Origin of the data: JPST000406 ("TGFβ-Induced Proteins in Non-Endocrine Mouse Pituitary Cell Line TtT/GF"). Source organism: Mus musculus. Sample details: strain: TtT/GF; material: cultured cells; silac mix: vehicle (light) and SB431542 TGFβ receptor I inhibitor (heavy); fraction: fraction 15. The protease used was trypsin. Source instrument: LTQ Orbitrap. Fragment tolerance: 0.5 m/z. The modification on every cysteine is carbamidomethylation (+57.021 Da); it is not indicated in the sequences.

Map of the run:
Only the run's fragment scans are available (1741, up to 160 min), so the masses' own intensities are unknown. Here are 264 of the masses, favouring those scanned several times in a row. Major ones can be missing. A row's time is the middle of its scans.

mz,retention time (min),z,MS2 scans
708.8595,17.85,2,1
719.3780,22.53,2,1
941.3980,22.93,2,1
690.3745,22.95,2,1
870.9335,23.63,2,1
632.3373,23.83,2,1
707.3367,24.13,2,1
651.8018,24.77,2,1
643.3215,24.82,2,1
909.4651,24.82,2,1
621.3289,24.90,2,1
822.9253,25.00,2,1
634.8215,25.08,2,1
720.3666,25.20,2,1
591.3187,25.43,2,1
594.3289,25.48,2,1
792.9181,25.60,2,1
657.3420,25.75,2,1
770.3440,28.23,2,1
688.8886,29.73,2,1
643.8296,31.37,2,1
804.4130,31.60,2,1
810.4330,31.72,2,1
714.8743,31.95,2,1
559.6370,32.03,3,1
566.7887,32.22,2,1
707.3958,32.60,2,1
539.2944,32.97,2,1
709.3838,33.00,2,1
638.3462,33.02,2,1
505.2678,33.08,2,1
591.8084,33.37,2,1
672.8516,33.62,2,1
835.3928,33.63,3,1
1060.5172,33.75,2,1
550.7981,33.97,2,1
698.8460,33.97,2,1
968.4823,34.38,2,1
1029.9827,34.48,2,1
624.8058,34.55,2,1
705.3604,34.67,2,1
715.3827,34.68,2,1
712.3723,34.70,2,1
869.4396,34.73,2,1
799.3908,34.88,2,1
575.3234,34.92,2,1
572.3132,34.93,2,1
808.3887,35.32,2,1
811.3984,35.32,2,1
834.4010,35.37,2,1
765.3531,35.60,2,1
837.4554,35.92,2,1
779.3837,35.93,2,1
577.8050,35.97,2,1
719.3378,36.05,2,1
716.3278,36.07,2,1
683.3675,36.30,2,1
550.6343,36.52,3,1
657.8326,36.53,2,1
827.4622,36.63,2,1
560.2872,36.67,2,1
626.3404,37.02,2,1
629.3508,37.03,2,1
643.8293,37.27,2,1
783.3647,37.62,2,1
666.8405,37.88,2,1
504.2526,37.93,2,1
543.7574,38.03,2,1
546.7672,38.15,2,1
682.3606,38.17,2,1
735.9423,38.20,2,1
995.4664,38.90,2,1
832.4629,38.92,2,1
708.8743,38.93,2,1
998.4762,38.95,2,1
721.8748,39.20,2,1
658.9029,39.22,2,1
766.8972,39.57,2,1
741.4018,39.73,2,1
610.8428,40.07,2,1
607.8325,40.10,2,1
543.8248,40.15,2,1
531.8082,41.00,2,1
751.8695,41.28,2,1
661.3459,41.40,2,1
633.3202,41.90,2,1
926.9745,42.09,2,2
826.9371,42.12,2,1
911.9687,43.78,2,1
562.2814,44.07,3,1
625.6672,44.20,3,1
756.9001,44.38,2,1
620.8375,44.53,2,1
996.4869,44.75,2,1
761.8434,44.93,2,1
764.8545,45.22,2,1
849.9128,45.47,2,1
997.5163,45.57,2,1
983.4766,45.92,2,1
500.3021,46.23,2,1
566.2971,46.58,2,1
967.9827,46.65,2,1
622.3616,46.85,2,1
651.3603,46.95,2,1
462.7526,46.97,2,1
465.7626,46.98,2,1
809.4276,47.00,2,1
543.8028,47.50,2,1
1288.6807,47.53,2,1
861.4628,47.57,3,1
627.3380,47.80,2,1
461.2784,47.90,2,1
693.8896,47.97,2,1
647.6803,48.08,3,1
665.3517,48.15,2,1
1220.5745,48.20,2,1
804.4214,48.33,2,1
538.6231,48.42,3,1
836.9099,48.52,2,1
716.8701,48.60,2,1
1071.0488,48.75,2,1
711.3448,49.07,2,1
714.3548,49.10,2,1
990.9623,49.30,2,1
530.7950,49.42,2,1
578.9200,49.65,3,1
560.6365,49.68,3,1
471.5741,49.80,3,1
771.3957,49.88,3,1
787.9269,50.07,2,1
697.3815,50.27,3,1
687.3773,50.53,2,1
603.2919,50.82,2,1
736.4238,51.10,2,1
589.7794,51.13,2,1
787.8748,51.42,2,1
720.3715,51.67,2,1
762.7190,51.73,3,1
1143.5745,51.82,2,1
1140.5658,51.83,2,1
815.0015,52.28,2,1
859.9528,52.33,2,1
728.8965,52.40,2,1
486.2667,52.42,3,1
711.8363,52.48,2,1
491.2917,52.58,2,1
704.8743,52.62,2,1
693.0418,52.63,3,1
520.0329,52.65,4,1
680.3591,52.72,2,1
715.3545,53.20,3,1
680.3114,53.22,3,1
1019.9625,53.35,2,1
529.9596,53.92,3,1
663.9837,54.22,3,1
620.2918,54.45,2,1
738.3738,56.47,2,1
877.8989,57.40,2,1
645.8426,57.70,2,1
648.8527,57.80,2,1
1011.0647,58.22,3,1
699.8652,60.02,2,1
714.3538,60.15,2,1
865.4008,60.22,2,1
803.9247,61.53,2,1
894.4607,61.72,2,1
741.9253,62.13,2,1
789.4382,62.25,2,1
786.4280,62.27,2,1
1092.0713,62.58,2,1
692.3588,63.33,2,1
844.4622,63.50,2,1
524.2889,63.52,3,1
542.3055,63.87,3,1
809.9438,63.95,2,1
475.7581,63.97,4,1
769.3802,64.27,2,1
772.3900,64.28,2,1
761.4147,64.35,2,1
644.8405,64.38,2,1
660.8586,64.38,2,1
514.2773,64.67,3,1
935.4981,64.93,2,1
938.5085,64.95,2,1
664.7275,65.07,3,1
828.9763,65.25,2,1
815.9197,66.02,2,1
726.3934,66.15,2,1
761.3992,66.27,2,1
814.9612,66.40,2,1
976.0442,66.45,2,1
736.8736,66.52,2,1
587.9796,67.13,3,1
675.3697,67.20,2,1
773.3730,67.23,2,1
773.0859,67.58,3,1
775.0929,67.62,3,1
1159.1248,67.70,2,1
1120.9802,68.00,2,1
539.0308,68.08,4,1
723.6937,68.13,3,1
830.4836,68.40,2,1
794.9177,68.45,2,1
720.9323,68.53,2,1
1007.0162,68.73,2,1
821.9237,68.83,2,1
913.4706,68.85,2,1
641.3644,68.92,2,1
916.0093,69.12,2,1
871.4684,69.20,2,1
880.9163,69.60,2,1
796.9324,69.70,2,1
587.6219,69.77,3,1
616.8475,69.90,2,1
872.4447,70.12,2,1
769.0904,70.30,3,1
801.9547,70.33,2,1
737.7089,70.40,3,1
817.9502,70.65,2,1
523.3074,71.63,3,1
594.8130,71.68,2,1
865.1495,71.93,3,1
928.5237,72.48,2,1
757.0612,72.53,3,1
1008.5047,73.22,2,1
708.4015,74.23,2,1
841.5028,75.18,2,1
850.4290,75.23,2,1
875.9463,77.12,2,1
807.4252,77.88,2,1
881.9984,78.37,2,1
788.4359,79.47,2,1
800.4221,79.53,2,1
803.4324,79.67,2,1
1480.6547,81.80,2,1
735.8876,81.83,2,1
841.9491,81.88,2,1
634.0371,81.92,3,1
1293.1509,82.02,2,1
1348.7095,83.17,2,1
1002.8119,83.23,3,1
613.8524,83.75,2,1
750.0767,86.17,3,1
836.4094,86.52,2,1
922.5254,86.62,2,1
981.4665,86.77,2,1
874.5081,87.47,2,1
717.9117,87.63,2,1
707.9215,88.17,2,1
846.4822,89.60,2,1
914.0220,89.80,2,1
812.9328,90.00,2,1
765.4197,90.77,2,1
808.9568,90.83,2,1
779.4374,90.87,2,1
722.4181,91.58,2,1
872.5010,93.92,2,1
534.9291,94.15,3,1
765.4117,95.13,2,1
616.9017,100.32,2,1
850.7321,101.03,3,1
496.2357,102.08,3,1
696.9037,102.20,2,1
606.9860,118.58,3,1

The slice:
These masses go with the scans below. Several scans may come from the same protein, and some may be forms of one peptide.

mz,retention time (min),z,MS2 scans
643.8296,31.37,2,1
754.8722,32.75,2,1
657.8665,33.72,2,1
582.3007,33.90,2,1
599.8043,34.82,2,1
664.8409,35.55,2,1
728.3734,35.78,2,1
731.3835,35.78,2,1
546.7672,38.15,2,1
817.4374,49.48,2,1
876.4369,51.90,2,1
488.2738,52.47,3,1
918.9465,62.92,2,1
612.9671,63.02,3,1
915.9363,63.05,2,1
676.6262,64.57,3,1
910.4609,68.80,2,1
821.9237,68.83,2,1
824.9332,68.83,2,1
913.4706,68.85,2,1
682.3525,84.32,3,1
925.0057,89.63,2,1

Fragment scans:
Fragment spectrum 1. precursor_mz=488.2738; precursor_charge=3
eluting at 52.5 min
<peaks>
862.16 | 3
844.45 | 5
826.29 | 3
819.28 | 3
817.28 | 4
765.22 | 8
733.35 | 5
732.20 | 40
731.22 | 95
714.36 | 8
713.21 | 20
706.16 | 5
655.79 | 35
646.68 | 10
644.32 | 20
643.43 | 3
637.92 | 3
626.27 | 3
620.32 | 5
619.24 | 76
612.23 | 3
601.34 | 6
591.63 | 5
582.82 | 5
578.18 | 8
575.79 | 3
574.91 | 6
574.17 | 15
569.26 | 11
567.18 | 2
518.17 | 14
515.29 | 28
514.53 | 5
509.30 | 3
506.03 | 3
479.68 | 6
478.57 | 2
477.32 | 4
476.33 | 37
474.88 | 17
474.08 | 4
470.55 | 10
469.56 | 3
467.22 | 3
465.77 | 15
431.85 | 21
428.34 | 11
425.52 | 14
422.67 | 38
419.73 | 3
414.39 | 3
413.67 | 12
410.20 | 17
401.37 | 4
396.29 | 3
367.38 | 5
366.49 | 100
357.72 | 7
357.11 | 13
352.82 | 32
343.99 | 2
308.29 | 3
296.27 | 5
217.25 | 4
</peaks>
Candidate peptides: {"GIHPTIISESFQK[Label:13C(6)]": "99%"}
Peak assignments: 357.11 -> y6-H2O++; 366.49 -> y6++ or b7++; 410.20 -> b8++ or y3-H2O; 413.67 -> y7-H2O++; 422.67 -> y7++; 428.34 -> y3; 431.85 -> y11+++; 465.77 -> b9-H2O++; 474.88 -> b9++; 515.29 -> y4; 518.17 -> b10++; 569.26 -> y10-H2O++; 578.18 -> y10++; 619.24 -> b6; 620.32 -> b6 isotope; 626.27 -> y5-H2O; 644.32 -> y5; 646.68 -> y11++ or b12-H2O++; 655.79 -> b12++; 731.22 -> y6; 732.20 -> y6 isotope; 819.28 -> b8; 844.45 -> y7

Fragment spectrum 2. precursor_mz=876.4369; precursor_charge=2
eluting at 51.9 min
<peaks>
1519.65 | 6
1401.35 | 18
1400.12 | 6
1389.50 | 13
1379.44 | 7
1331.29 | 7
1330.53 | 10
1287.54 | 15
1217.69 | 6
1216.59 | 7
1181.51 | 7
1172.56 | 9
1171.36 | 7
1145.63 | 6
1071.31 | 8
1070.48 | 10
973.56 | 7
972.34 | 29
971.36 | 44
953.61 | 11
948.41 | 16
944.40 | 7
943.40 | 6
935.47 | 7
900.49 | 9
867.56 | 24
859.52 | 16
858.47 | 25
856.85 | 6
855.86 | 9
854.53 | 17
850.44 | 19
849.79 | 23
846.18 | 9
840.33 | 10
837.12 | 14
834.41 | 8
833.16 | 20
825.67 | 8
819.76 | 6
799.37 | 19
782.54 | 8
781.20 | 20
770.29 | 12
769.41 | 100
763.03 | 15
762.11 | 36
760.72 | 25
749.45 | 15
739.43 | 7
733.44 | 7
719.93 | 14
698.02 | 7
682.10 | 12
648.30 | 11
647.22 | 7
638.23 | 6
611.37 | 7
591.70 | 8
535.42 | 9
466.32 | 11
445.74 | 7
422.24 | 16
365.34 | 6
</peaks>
Candidate peptides: {"LTHNDTVATTYLGMSK": "99%"}
Peak assignments: 422.24 -> y4; 466.32 -> b4; 682.10 -> b6; 698.02 -> y6; 769.41 -> y14++; 781.20 -> b7; 799.37 -> y7; 819.76 -> y15++; 834.41 -> b8-H2O; 867.56 -> parent-H2O++; 900.49 -> y8; 935.47 -> b9-H2O; 971.36 -> y9; 972.34 -> y9 isotope; 1070.48 -> y10; 1071.31 -> y10 isotope; 1171.36 -> y11; 1330.53 -> b12; 1519.65 -> y14-H2O

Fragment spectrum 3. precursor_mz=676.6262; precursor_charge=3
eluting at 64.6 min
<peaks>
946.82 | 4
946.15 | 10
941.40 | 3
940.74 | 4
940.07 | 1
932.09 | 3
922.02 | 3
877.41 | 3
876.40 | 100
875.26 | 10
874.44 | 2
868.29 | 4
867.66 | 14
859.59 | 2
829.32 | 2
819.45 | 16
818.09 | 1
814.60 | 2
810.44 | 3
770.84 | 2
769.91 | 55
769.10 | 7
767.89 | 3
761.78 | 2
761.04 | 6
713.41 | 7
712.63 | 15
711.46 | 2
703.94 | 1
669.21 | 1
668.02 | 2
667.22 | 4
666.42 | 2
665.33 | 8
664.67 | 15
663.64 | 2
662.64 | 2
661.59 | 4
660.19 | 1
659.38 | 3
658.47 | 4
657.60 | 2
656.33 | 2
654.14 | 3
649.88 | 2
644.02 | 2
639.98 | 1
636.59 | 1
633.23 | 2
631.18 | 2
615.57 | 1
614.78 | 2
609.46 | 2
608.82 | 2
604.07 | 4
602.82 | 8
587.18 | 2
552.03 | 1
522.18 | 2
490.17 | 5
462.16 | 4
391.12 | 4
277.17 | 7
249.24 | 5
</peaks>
Candidate peptides: {"FENVNGYTNCCFGFHR[Label:13C(6)]": "99%"}
Peak assignments: 277.17 -> b2; 391.12 -> b3; 490.17 -> b4; 602.82 -> y9++; 712.63 -> y11++; 769.91 -> y12++; 819.45 -> y13++; 867.66 -> y14-H2O++ or y14-NH3++; 876.40 -> y14++

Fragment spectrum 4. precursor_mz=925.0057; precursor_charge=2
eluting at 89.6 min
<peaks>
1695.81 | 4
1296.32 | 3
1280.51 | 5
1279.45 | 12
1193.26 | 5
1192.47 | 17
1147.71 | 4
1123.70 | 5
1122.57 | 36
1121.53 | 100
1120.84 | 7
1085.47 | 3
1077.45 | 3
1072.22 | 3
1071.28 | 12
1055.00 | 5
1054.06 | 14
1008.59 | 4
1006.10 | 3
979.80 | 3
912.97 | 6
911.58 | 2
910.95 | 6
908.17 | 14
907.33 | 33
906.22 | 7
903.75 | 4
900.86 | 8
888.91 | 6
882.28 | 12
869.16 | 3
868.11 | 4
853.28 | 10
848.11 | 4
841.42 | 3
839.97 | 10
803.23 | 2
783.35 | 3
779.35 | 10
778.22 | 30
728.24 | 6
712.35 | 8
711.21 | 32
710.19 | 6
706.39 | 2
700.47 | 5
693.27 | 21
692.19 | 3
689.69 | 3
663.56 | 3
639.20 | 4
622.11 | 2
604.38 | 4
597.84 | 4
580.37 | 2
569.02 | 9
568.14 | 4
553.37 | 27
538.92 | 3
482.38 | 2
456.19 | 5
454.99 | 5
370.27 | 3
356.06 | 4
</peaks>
Candidate peptides: {"GILDGNSAPVFPQPFGVK[Label:13C(6)]": "90%"}
Peak assignments: 553.37 -> y5; 639.20 -> b7-H2O; 710.19 -> b8-H2O; 711.21 -> b8-NH3; 712.35 -> b8-NH3 isotope; 728.24 -> b8; 778.22 -> y7; 779.35 -> y7 isotope; 783.35 -> y15++; 839.97 -> y16++; 906.22 -> b10-H2O; 907.33 -> y8-H2O; 908.17 -> y8-H2O isotope; 1071.28 -> b11; 1072.22 -> b11 isotope; 1121.53 -> y10; 1122.57 -> y10 isotope; 1192.47 -> y11; 1279.45 -> y12 or b13-NH3; 1296.32 -> b13

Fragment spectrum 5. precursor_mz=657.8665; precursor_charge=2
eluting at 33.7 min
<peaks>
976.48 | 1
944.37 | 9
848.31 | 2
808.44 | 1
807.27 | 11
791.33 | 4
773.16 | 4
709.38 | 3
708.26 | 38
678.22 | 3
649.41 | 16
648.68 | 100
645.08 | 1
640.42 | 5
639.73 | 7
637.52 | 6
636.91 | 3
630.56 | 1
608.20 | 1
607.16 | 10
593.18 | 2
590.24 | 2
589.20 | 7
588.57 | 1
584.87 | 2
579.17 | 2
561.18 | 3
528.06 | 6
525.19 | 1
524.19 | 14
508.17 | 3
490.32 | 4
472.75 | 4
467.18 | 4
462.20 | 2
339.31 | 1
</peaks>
Candidate peptides: {"ELQHVALGGAGTR[Label:13C(6)]": "99%"}
Peak assignments: 467.18 -> y5; 472.75 -> y10++; 508.17 -> b4; 524.19 -> y6; 525.19 -> y6 isotope; 589.20 -> b5-H2O; 607.16 -> b5; 608.20 -> b5 isotope; 648.68 -> parent-H2O++; 678.22 -> b6; 708.26 -> y8; 709.38 -> y8 isotope; 773.16 -> b7-H2O; 791.33 -> b7; 807.27 -> y9; 808.44 -> y9 isotope; 848.31 -> b8; 944.37 -> y10

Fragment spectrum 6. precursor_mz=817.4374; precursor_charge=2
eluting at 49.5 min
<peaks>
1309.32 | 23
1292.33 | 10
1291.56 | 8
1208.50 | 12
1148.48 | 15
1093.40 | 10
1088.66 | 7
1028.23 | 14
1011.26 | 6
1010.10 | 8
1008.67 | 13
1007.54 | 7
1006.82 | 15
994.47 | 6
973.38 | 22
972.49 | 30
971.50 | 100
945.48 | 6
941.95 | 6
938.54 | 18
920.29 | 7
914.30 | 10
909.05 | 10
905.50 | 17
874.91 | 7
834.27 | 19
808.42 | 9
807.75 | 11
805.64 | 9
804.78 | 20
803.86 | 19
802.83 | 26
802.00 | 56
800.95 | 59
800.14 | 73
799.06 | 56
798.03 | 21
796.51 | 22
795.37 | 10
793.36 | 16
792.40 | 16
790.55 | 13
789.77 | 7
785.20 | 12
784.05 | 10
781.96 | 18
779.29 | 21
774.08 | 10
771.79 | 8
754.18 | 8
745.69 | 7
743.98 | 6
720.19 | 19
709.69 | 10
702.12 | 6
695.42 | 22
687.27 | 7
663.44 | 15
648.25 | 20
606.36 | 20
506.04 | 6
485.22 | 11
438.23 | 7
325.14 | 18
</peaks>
Candidate peptides: {"GVVAVDSTANGGPALGSR[Label:13C(6)]": "99%"}
Peak assignments: 325.14 -> y3; 438.23 -> y4; 606.36 -> y6; 663.44 -> y7; 720.19 -> y8; 800.14 -> b9; 808.42 -> parent-H2O++; 834.27 -> y9; 905.50 -> y10; 914.30 -> b10; 971.50 -> b11; 972.49 -> b11 isotope; 1028.23 -> b12; 1093.40 -> y12; 1208.50 -> y13; 1291.56 -> b15-H2O

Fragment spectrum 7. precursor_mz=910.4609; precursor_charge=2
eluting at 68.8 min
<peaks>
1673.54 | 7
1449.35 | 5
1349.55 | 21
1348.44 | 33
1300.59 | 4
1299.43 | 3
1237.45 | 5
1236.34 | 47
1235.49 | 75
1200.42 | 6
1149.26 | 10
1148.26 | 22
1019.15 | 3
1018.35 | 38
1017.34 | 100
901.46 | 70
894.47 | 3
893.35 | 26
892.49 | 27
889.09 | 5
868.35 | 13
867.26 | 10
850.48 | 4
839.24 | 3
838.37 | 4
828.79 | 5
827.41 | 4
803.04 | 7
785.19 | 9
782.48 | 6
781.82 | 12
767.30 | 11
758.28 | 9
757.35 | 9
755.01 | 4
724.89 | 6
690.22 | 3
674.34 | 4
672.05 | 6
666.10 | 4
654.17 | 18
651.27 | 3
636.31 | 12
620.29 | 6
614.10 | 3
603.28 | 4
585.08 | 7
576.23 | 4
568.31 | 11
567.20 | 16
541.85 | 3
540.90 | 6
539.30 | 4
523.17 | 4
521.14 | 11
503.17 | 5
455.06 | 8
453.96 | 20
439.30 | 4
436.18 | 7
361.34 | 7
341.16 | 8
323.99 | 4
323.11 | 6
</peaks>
Candidate peptides: {"EQTLISMPYHVCTLK": "99%"}
Peak assignments: 341.16 -> b3-H2O; 361.34 -> y3; 453.96 -> b4-H2O; 503.17 -> y4-H2O; 521.14 -> y4; 567.20 -> b5-H2O; 585.08 -> b5; 603.28 -> y5-NH3; 620.29 -> y5; 654.17 -> b6-H2O; 672.05 -> b6; 757.35 -> y6; 781.82 -> y13++; 785.19 -> b7-H2O; 901.46 -> parent-H2O++; 1017.34 -> y8; 1018.35 -> y8 isotope; 1148.26 -> y9; 1149.26 -> y9 isotope; 1200.42 -> b10; 1235.49 -> y10; 1236.34 -> y10 isotope; 1299.43 -> b11; 1348.44 -> y11; 1349.55 -> y11 isotope; 1673.54 -> b14

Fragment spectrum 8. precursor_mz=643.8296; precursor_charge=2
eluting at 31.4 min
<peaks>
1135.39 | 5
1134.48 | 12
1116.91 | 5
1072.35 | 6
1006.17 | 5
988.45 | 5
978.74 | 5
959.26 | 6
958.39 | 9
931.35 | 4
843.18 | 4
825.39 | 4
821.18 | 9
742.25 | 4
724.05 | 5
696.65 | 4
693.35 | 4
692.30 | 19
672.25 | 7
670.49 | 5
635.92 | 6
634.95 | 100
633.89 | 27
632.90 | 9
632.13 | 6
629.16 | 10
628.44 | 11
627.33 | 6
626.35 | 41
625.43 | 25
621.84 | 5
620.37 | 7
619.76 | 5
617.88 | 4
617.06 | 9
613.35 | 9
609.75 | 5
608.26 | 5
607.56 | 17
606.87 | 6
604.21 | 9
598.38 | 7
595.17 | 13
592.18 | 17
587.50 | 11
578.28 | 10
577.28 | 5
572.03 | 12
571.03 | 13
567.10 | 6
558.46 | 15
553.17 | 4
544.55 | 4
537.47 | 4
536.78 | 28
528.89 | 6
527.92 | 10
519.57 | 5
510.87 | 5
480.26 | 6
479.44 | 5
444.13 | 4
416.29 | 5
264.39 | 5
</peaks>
Candidate peptides: {"LTNHEFTYQK[Label:13C(6)]": "99%"}
Peak assignments: 444.13 -> y3; 527.92 -> y8-H2O++; 536.78 -> y8++; 577.28 -> b5-H2O; 578.28 -> b5-NH3 or y9-H2O++; 587.50 -> y9++; 595.17 -> b5; 634.95 -> parent-H2O++; 692.30 -> y5; 693.35 -> y5 isotope; 742.25 -> b6; 825.39 -> b7-H2O; 843.18 -> b7; 958.39 -> y7; 959.26 -> y7 isotope; 988.45 -> b8-H2O; 1072.35 -> y8; 1134.48 -> b9; 1135.39 -> b9 isotope

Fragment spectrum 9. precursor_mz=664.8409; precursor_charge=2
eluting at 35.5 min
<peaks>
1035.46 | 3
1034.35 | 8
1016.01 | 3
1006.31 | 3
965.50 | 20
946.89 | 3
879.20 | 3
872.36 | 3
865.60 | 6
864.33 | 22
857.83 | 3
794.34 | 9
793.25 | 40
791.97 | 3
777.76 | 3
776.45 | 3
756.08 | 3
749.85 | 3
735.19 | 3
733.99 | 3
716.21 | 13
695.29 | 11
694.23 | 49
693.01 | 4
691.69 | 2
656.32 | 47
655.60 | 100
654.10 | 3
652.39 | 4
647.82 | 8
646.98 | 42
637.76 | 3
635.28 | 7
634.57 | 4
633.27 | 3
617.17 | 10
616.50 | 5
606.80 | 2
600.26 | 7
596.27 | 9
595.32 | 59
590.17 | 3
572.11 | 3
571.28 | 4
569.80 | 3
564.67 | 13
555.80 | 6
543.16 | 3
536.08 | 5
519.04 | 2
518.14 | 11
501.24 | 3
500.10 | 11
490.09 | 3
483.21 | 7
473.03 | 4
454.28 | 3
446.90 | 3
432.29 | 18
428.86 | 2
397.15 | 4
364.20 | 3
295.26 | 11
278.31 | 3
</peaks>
Candidate peptides: {"EAYTAVVYHNR[Label:13C(6)]": "99%"}
Peak assignments: 295.26 -> y2; 364.20 -> b3; 432.29 -> y3; 518.14 -> b5-H2O; 519.04 -> b5-H2O isotope; 536.08 -> b5; 564.67 -> y9++; 595.32 -> y4; 596.27 -> y4 isotope; 617.17 -> b6-H2O; 635.28 -> b6; 655.60 -> parent-H2O++; 694.23 -> y5; 695.29 -> y5 isotope; 716.21 -> b7-H2O; 776.45 -> y6-NH3; 793.25 -> y6; 794.34 -> y6 isotope; 864.33 -> y7; 965.50 -> y8; 1034.35 -> b9; 1035.46 -> b9 isotope

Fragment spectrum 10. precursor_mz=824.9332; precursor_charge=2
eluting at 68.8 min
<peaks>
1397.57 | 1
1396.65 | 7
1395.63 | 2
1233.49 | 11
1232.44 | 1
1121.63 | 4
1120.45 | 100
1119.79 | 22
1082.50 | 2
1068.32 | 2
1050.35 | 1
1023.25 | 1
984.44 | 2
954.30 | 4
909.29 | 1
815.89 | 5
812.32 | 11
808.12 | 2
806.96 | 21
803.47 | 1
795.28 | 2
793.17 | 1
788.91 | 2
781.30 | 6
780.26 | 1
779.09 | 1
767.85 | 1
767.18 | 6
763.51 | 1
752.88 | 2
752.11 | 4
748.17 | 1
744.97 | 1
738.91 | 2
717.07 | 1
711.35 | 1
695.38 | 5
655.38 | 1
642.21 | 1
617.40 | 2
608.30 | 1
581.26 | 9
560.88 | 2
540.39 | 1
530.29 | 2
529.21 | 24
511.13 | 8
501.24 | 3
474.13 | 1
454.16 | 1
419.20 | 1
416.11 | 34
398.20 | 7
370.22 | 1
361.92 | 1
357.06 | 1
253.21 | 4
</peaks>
Candidate peptides: {"DHYIPNTLNPVFGR[Label:13C(6)]": "99%"}
Peak assignments: 253.21 -> b2; 398.20 -> b3-H2O; 416.11 -> b3; 501.24 -> a4; 511.13 -> b4-H2O; 529.21 -> b4; 530.29 -> b4 isotope; 560.88 -> y10++; 581.26 -> y5; 617.40 -> y11++; 695.38 -> y6; 767.18 -> y13++; 815.89 -> parent-H2O++; 954.30 -> b8; 1068.32 -> b9; 1120.45 -> y10; 1121.63 -> y10 isotope; 1233.49 -> y11; 1396.65 -> y12; 1397.57 -> y12 isotope

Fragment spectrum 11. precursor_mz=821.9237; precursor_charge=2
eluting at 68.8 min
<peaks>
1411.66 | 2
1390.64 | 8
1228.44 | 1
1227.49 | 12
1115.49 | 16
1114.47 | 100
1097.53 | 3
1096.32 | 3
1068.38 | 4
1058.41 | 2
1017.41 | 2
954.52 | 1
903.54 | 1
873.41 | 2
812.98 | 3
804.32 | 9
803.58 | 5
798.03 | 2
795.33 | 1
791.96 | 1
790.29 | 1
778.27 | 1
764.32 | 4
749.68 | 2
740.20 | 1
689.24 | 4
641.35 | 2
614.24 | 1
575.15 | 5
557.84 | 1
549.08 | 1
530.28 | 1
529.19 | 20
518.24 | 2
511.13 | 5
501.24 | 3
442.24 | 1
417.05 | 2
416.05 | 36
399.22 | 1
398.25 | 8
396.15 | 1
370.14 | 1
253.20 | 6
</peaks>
Relative to scan 10, the neutral mass is about 6.02 Da lighter. Recurring here: that scan's b3, b4 and b9. Shifted by that mass: that scan's y5 to 575.15, y6 to 689.24, y10 to 1114.47, y11 to 1227.49, y12 to 1390.64.
Candidate peptides: {"DHYIPNTLNPVFGR": "99%"}
Peak assignments: 416.05 -> b3; 417.05 -> b3 isotope; 501.24 -> a4; 511.13 -> b4-H2O; 529.19 -> b4; 530.28 -> b4 isotope; 575.15 -> y5; 689.24 -> y6; 740.20 -> b6; 764.32 -> y13++; 812.98 -> parent-H2O++; 1068.38 -> b9; 1097.53 -> y10-NH3; 1114.47 -> y10; 1115.49 -> y10 isotope; 1227.49 -> y11; 1228.44 -> y11 isotope; 1390.64 -> y12

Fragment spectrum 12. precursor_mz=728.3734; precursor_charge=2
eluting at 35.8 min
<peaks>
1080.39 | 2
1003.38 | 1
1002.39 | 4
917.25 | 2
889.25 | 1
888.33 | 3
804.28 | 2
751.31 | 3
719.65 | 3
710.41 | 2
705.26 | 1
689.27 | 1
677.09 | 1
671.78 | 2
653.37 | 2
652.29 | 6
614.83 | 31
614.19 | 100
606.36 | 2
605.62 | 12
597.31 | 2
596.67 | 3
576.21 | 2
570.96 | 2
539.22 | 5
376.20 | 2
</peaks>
Candidate peptides: {"LDPQNHVLYSNR": "99%"}
Peak assignments: 539.22 -> y4; 605.62 -> y10-H2O++ or y10-NH3++; 614.19 -> y10++; 652.29 -> y5; 653.37 -> y5 isotope; 705.26 -> b6; 751.31 -> y6; 804.28 -> b7; 888.33 -> y7; 889.25 -> y7 isotope; 917.25 -> b8; 1002.39 -> y8; 1003.38 -> y8 isotope

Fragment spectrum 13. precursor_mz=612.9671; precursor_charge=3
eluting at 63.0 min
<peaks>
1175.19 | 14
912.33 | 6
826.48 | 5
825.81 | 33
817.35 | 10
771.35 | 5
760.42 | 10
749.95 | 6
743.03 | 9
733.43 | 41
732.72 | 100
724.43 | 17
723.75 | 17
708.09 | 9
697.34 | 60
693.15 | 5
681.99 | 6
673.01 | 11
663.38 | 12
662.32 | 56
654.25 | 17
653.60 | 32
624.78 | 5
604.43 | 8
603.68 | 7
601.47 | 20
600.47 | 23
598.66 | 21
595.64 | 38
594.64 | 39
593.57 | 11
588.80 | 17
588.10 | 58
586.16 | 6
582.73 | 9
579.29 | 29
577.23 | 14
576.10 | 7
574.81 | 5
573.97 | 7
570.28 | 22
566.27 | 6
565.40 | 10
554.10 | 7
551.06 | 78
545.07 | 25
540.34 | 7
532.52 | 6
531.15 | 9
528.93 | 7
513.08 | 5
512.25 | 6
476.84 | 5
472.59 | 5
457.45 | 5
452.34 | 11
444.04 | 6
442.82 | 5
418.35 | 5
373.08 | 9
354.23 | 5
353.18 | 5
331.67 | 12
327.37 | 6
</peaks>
Candidate peptides: {"DAWASPCHSYPLVATR[Label:13C(6)]": "99%"}
Peak assignments: 331.67 -> y6++; 353.18 -> y3; 373.08 -> b3; 444.04 -> b4; 452.34 -> y4; 531.15 -> b5; 551.06 -> y14+++; 565.40 -> y5; 579.29 -> b10-H2O++; 588.10 -> b10++; 653.60 -> y11++; 662.32 -> y6; 663.38 -> y6 isotope; 693.15 -> b12++; 697.34 -> y12++; 723.75 -> y13-H2O++; 732.72 -> y13++; 743.03 -> b13++; 825.81 -> y14++; 912.33 -> y8; 1175.19 -> b10

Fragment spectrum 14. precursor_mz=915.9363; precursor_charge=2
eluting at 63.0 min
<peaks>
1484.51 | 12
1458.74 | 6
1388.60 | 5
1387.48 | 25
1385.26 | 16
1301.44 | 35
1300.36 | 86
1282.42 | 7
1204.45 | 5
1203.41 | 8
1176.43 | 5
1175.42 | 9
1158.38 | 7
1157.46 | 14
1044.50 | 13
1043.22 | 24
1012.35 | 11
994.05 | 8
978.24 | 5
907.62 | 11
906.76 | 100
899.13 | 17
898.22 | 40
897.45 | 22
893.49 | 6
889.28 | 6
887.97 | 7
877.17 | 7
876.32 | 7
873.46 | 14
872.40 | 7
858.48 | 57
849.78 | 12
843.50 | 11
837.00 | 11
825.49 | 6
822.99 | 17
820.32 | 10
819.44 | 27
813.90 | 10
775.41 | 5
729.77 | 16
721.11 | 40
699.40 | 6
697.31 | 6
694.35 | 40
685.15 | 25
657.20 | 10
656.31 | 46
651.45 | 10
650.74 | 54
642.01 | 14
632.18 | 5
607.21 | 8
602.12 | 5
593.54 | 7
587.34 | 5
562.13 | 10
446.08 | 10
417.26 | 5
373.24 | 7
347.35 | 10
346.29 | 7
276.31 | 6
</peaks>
Against scan 13, this peptide measures about 6.02 Da lighter. Recurring here: that scan's b3 and b10. Shifted by that mass, divided by the ion's charge: that scan's y4 to 446.08, y6 to 656.31, y11++ to 650.74, y12++ to 694.35, y13++ to 729.77.
Candidate peptides: {"DAWASPCHSYPLVATR": "99%"}
Peak assignments: 373.24 -> b3; 446.08 -> y4; 602.12 -> y10++; 650.74 -> y11++; 656.31 -> y6; 657.20 -> y6 isotope; 685.15 -> y12-H2O++; 694.35 -> y12++; 729.77 -> y13++; 813.90 -> y14-H2O++; 819.44 -> y7; 820.32 -> y7 isotope; 822.99 -> y14++; 858.48 -> y15++; 889.28 -> y8-NH3; 906.76 -> parent-H2O++; 1012.35 -> b9; 1043.22 -> y9; 1157.46 -> b10-H2O; 1158.38 -> b10-H2O isotope; 1175.42 -> b10; 1176.43 -> b10 isotope; 1203.41 -> y10; 1204.45 -> y10 isotope; 1282.42 -> y11-H2O; 1300.36 -> y11; 1301.44 -> y11 isotope; 1385.26 -> b12; 1387.48 -> y12; 1388.60 -> y12 isotope; 1458.74 -> y13; 1484.51 -> b13

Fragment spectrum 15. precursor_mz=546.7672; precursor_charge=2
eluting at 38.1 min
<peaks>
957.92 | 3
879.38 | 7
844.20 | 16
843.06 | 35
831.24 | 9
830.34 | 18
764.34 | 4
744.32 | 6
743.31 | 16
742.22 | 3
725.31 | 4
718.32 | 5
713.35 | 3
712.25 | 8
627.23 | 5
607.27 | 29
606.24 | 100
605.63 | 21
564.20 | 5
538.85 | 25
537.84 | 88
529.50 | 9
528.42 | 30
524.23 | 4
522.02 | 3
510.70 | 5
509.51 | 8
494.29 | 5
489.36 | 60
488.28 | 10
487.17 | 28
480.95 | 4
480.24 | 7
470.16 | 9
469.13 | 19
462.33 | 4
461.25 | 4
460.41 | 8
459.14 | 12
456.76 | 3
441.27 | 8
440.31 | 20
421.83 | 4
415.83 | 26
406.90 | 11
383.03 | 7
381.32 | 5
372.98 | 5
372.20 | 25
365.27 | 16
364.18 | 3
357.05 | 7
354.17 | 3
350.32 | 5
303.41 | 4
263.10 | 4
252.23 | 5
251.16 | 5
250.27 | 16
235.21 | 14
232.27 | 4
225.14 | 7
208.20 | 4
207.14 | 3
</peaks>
Candidate peptides: {"DFSHPQMPK[Label:13C(6)]": "99%"}
Peak assignments: 250.27 -> y2; 263.10 -> b2; 364.18 -> y3-NH3; 372.20 -> y6++; 415.83 -> y7++; 459.14 -> a4; 469.13 -> b4-H2O; 487.17 -> b4; 488.28 -> b4 isotope; 489.36 -> y8++; 537.84 -> parent-H2O++; 606.24 -> y5; 607.27 -> y5 isotope; 712.25 -> b6; 713.35 -> b6 isotope; 725.31 -> y6-H2O; 743.31 -> y6; 744.32 -> y6 isotope; 830.34 -> y7; 831.24 -> y7 isotope

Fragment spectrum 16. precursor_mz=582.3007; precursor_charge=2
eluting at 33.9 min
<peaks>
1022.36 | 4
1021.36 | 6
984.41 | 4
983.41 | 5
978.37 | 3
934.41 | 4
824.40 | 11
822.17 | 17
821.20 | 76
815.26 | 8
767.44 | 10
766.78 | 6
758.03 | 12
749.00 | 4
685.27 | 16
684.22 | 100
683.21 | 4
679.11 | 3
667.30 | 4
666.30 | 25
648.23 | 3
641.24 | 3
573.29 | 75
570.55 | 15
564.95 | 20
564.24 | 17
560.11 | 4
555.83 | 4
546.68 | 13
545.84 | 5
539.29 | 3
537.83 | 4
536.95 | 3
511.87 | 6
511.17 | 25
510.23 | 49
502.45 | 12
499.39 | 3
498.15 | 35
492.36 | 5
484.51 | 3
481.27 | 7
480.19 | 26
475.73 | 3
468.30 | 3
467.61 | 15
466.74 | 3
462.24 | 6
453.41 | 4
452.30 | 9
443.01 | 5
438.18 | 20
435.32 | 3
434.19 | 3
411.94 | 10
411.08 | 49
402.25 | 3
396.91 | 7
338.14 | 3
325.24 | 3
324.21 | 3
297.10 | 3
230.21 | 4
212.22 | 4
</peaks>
Candidate peptides: {"AASLHWTSER[Label:13C(6)]": "99%"}
Peak assignments: 230.21 -> b3; 411.08 -> y6++; 462.24 -> b5-H2O; 467.61 -> y7++; 480.19 -> b5; 498.15 -> y4; 546.68 -> y9++; 573.29 -> parent-H2O++; 648.23 -> b6-H2O; 666.30 -> b6; 684.22 -> y5; 685.27 -> y5 isotope; 767.44 -> b7; 821.20 -> y6; 822.17 -> y6 isotope; 934.41 -> y7; 983.41 -> b9; 1021.36 -> y8; 1022.36 -> y8 isotope

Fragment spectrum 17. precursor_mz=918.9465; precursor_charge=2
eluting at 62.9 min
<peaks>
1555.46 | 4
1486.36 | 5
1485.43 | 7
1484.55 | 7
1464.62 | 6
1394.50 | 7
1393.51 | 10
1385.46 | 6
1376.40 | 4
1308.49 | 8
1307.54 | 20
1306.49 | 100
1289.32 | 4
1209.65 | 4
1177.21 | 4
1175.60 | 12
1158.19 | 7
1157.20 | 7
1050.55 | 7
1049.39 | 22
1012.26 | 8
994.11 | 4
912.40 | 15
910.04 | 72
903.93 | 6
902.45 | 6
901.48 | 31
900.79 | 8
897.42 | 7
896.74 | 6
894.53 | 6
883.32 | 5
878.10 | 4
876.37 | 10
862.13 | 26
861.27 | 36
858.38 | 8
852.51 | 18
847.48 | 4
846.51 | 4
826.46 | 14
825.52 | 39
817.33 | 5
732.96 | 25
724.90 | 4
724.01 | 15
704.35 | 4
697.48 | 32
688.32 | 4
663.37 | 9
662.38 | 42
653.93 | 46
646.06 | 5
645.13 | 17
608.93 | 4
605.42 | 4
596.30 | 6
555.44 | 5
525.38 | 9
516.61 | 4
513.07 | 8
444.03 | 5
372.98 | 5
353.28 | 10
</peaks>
The same neutral mass as scan 13, at another charge and at about the same time. Shared peaks include scan 13's b4, b10, y3, y6, y8, y11++, y12++ and y13++.
Candidate peptides: {"DAWASPCHSYPLVATR[Label:13C(6)]": "99%"}
Peak assignments: 353.28 -> y3; 372.98 -> b3; 444.03 -> b4; 513.07 -> b5-H2O; 525.38 -> y9++; 605.42 -> y10++; 653.93 -> y11++; 662.38 -> y6; 663.37 -> y6 isotope; 697.48 -> y12++; 724.01 -> y13-H2O++; 732.96 -> y13++; 825.52 -> y7; 826.46 -> y7 isotope; 852.51 -> y15-H2O++; 861.27 -> y15++; 894.53 -> y8-H2O; 910.04 -> parent-H2O++; 912.40 -> y8; 1012.26 -> b9; 1049.39 -> y9; 1050.55 -> y9 isotope; 1175.60 -> b10; 1209.65 -> y10; 1306.49 -> y11; 1307.54 -> y11 isotope; 1385.46 -> b12; 1393.51 -> y12; 1394.50 -> y12 isotope; 1464.62 -> y13; 1484.55 -> b13; 1485.43 -> b13 isotope; 1555.46 -> b14

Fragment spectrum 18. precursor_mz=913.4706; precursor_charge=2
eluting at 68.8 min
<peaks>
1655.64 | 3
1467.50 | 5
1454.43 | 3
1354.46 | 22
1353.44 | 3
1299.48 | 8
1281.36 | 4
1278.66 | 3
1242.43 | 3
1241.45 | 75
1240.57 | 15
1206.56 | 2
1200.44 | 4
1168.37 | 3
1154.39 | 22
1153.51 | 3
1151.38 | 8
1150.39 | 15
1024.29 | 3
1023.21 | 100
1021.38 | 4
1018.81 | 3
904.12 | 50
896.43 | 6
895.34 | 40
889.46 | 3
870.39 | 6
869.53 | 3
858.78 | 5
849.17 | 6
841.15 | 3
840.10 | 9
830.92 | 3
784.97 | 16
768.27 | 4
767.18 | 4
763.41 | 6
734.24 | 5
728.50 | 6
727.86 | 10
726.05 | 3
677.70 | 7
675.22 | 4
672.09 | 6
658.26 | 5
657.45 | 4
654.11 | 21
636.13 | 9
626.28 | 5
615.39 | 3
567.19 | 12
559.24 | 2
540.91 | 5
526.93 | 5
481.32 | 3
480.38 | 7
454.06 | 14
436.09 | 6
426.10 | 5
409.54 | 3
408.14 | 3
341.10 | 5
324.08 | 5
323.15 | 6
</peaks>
Compared with scan 7, the neutral mass is about 6.02 Da heavier. The peaks in common include that scan's b6, b10 and b11. Moved by the same mass: scan 7's y5 to 626.28, y8 to 1023.21, y9 to 1154.39, y10 to 1241.45, y11 to 1354.46.
Candidate peptides: {"EQTLISMPYHVCTLK[Label:13C(6)]": "99%"}
Peak assignments: 341.10 -> b3-H2O; 454.06 -> b4-H2O; 567.19 -> b5-H2O; 626.28 -> y5; 654.11 -> b6-H2O; 672.09 -> b6; 677.70 -> y11++; 734.24 -> y12++; 784.97 -> y13++; 904.12 -> parent-H2O++; 1023.21 -> y8; 1024.29 -> y8 isotope; 1154.39 -> y9; 1200.44 -> b10; 1241.45 -> y10; 1242.43 -> y10 isotope; 1281.36 -> b11-H2O; 1299.48 -> b11; 1354.46 -> y11; 1467.50 -> y12; 1655.64 -> b14-H2O

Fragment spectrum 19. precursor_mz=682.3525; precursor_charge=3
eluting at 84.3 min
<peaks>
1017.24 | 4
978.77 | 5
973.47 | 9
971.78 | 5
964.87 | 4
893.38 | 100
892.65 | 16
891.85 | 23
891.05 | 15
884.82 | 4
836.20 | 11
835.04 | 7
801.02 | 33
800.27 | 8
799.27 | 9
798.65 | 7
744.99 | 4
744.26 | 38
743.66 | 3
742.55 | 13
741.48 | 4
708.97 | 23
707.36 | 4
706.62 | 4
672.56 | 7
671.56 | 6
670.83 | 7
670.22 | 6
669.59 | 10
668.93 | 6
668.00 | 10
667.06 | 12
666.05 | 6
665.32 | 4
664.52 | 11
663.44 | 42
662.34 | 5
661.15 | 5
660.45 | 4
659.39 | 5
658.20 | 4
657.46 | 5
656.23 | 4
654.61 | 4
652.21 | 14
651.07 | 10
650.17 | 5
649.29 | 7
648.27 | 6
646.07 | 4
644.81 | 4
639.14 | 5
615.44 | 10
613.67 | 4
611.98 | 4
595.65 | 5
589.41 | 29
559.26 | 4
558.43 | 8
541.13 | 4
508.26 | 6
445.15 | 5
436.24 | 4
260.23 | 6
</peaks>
Candidate peptides: {"VCNALALLQCVASHPETR[Label:13C(6)]": "99%"}
Peak assignments: 260.23 -> b2; 445.15 -> b4; 508.26 -> y4; 558.43 -> b5 or y15+++; 652.21 -> y11++; 708.97 -> y12++; 742.55 -> b7; 743.66 -> b7 isotope; 744.26 -> y13++; 801.02 -> y14++; 893.38 -> y16++; 973.47 -> y17++

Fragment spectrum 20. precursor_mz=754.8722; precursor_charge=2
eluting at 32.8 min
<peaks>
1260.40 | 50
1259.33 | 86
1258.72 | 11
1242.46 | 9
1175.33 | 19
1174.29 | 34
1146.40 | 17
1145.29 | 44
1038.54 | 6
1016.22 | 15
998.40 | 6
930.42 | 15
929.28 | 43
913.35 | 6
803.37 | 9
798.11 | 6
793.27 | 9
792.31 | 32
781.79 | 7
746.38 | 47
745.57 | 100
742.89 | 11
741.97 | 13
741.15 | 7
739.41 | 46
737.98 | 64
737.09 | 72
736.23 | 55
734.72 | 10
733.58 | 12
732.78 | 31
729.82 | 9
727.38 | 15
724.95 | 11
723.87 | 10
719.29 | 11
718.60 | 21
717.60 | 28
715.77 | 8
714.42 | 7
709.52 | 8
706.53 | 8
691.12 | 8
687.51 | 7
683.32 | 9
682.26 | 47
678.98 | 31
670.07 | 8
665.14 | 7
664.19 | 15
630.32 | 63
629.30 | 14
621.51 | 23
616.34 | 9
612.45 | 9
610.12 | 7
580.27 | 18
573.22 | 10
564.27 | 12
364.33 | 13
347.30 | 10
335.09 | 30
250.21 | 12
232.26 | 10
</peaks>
Candidate peptides: {"R[Label:13C(6)]GDFFYHSENPK[Label:13C(6)]": "99%"}
Peak assignments: 250.21 -> y2; 335.09 -> b3; 364.33 -> y3; 573.22 -> b9++; 580.27 -> y5; 629.30 -> b5; 630.32 -> b10++; 678.98 -> b11++; 745.57 -> parent-H2O++; 792.31 -> b6; 793.27 -> b6 isotope; 929.28 -> b7; 930.42 -> b7 isotope; 998.40 -> b8-H2O; 1016.22 -> b8; 1145.29 -> b9; 1146.40 -> b9 isotope; 1174.29 -> y9; 1175.33 -> y9 isotope; 1242.46 -> b10-NH3; 1259.33 -> b10; 1260.40 -> b10 isotope

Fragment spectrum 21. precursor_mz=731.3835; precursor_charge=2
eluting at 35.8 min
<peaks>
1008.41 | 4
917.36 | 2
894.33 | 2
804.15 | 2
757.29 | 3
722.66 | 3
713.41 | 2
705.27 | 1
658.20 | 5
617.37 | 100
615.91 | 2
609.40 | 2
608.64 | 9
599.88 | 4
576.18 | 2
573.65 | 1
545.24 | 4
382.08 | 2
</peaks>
Against scan 12, the neutral mass is about 6.02 Da heavier. Shared peaks include that scan's b6 and b8. Shifted by that mass: that scan's y4 to 545.24, y5 to 658.20, y6 to 757.29, y7 to 894.33, y8 to 1008.41.
Candidate peptides: {"LDPQNHVLYSNR[Label:13C(6)]": "99%"}
Peak assignments: 382.08 -> y3; 545.24 -> y4; 608.64 -> y10-H2O++ or y10-NH3++; 617.37 -> y10++; 658.20 -> y5; 705.27 -> b6; 757.29 -> y6; 894.33 -> y7; 917.36 -> b8; 1008.41 -> y8

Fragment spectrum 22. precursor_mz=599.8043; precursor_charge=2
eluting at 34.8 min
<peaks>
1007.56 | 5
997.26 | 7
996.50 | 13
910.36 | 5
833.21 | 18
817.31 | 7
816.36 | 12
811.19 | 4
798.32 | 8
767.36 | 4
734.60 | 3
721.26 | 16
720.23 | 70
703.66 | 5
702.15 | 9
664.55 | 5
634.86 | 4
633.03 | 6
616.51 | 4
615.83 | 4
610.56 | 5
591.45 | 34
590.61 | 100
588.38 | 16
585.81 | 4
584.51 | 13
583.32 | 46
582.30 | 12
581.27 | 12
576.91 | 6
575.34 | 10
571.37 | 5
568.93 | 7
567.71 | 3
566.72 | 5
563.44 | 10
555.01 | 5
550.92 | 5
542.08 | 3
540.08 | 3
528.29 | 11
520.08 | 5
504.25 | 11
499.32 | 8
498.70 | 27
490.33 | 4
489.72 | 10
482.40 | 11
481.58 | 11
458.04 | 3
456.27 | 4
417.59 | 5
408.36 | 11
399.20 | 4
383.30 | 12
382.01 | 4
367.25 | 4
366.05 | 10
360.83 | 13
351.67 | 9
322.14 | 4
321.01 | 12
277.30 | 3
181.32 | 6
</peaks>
Candidate peptides: {"AMYLHTVSDR[Label:13C(6)]": "99%"}
Peak assignments: 360.83 -> y6++; 366.05 -> b3; 383.30 -> y3; 482.40 -> y4; 498.70 -> y8++; 583.32 -> y5; 584.51 -> y5 isotope; 590.61 -> parent-H2O++; 720.23 -> y6; 721.26 -> y6 isotope; 798.32 -> b7-H2O; 816.36 -> b7; 817.31 -> b7 isotope; 833.21 -> y7; 996.50 -> y8

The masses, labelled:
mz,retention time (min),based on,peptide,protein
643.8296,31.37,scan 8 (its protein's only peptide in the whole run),LTNHEFTYQK[Label:13C(6)],Rasa3 (rests on one peptide)
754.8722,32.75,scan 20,R[Label:13C(6)]GDFFYHSENPK[Label:13C(6)],Tmem43
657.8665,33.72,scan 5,ELQHVALGGAGTR[Label:13C(6)],Scamp3
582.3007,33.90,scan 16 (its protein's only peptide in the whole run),AASLHWTSER[Label:13C(6)],Sdhd (rests on one peptide)
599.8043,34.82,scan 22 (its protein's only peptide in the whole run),AMYLHTVSDR[Label:13C(6)],Scara5 (rests on one peptide)
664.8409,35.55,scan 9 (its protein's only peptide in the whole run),EAYTAVVYHNR[Label:13C(6)],Dock7 (rests on one peptide)
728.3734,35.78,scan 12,LDPQNHVLYSNR,Stip1
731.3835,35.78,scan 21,LDPQNHVLYSNR[Label:13C(6)],Stip1
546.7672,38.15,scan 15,DFSHPQMPK[Label:13C(6)],Cct5
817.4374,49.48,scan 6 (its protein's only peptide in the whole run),GVVAVDSTANGGPALGSR[Label:13C(6)],Slc1a5 (rests on one peptide)
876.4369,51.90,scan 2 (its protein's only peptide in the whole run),LTHNDTVATTYLGMSK,Dysf (rests on one peptide)
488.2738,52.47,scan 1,GIHPTIISESFQK[Label:13C(6)],Cct4
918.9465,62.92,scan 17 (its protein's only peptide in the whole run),DAWASPCHSYPLVATR[Label:13C(6)],Sntb2 (rests on one peptide)
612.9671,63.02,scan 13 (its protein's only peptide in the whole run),DAWASPCHSYPLVATR[Label:13C(6)],Sntb2 (rests on one peptide)
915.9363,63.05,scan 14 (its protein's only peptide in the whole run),DAWASPCHSYPLVATR,Sntb2 (rests on one peptide)
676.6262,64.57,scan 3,FENVNGYTNCCFGFHR[Label:13C(6)],Asns
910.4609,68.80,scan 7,EQTLISMPYHVCTLK,Sec63
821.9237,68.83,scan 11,DHYIPNTLNPVFGR,Myof
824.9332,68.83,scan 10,DHYIPNTLNPVFGR[Label:13C(6)],Myof
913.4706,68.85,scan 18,EQTLISMPYHVCTLK[Label:13C(6)],Sec63
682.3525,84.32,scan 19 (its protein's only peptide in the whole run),VCNALALLQCVASHPETR[Label:13C(6)],Cnot9 (rests on one peptide)
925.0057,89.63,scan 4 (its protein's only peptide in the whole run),GILDGNSAPVFPQPFGVK[Label:13C(6)],Adprh (rests on one peptide)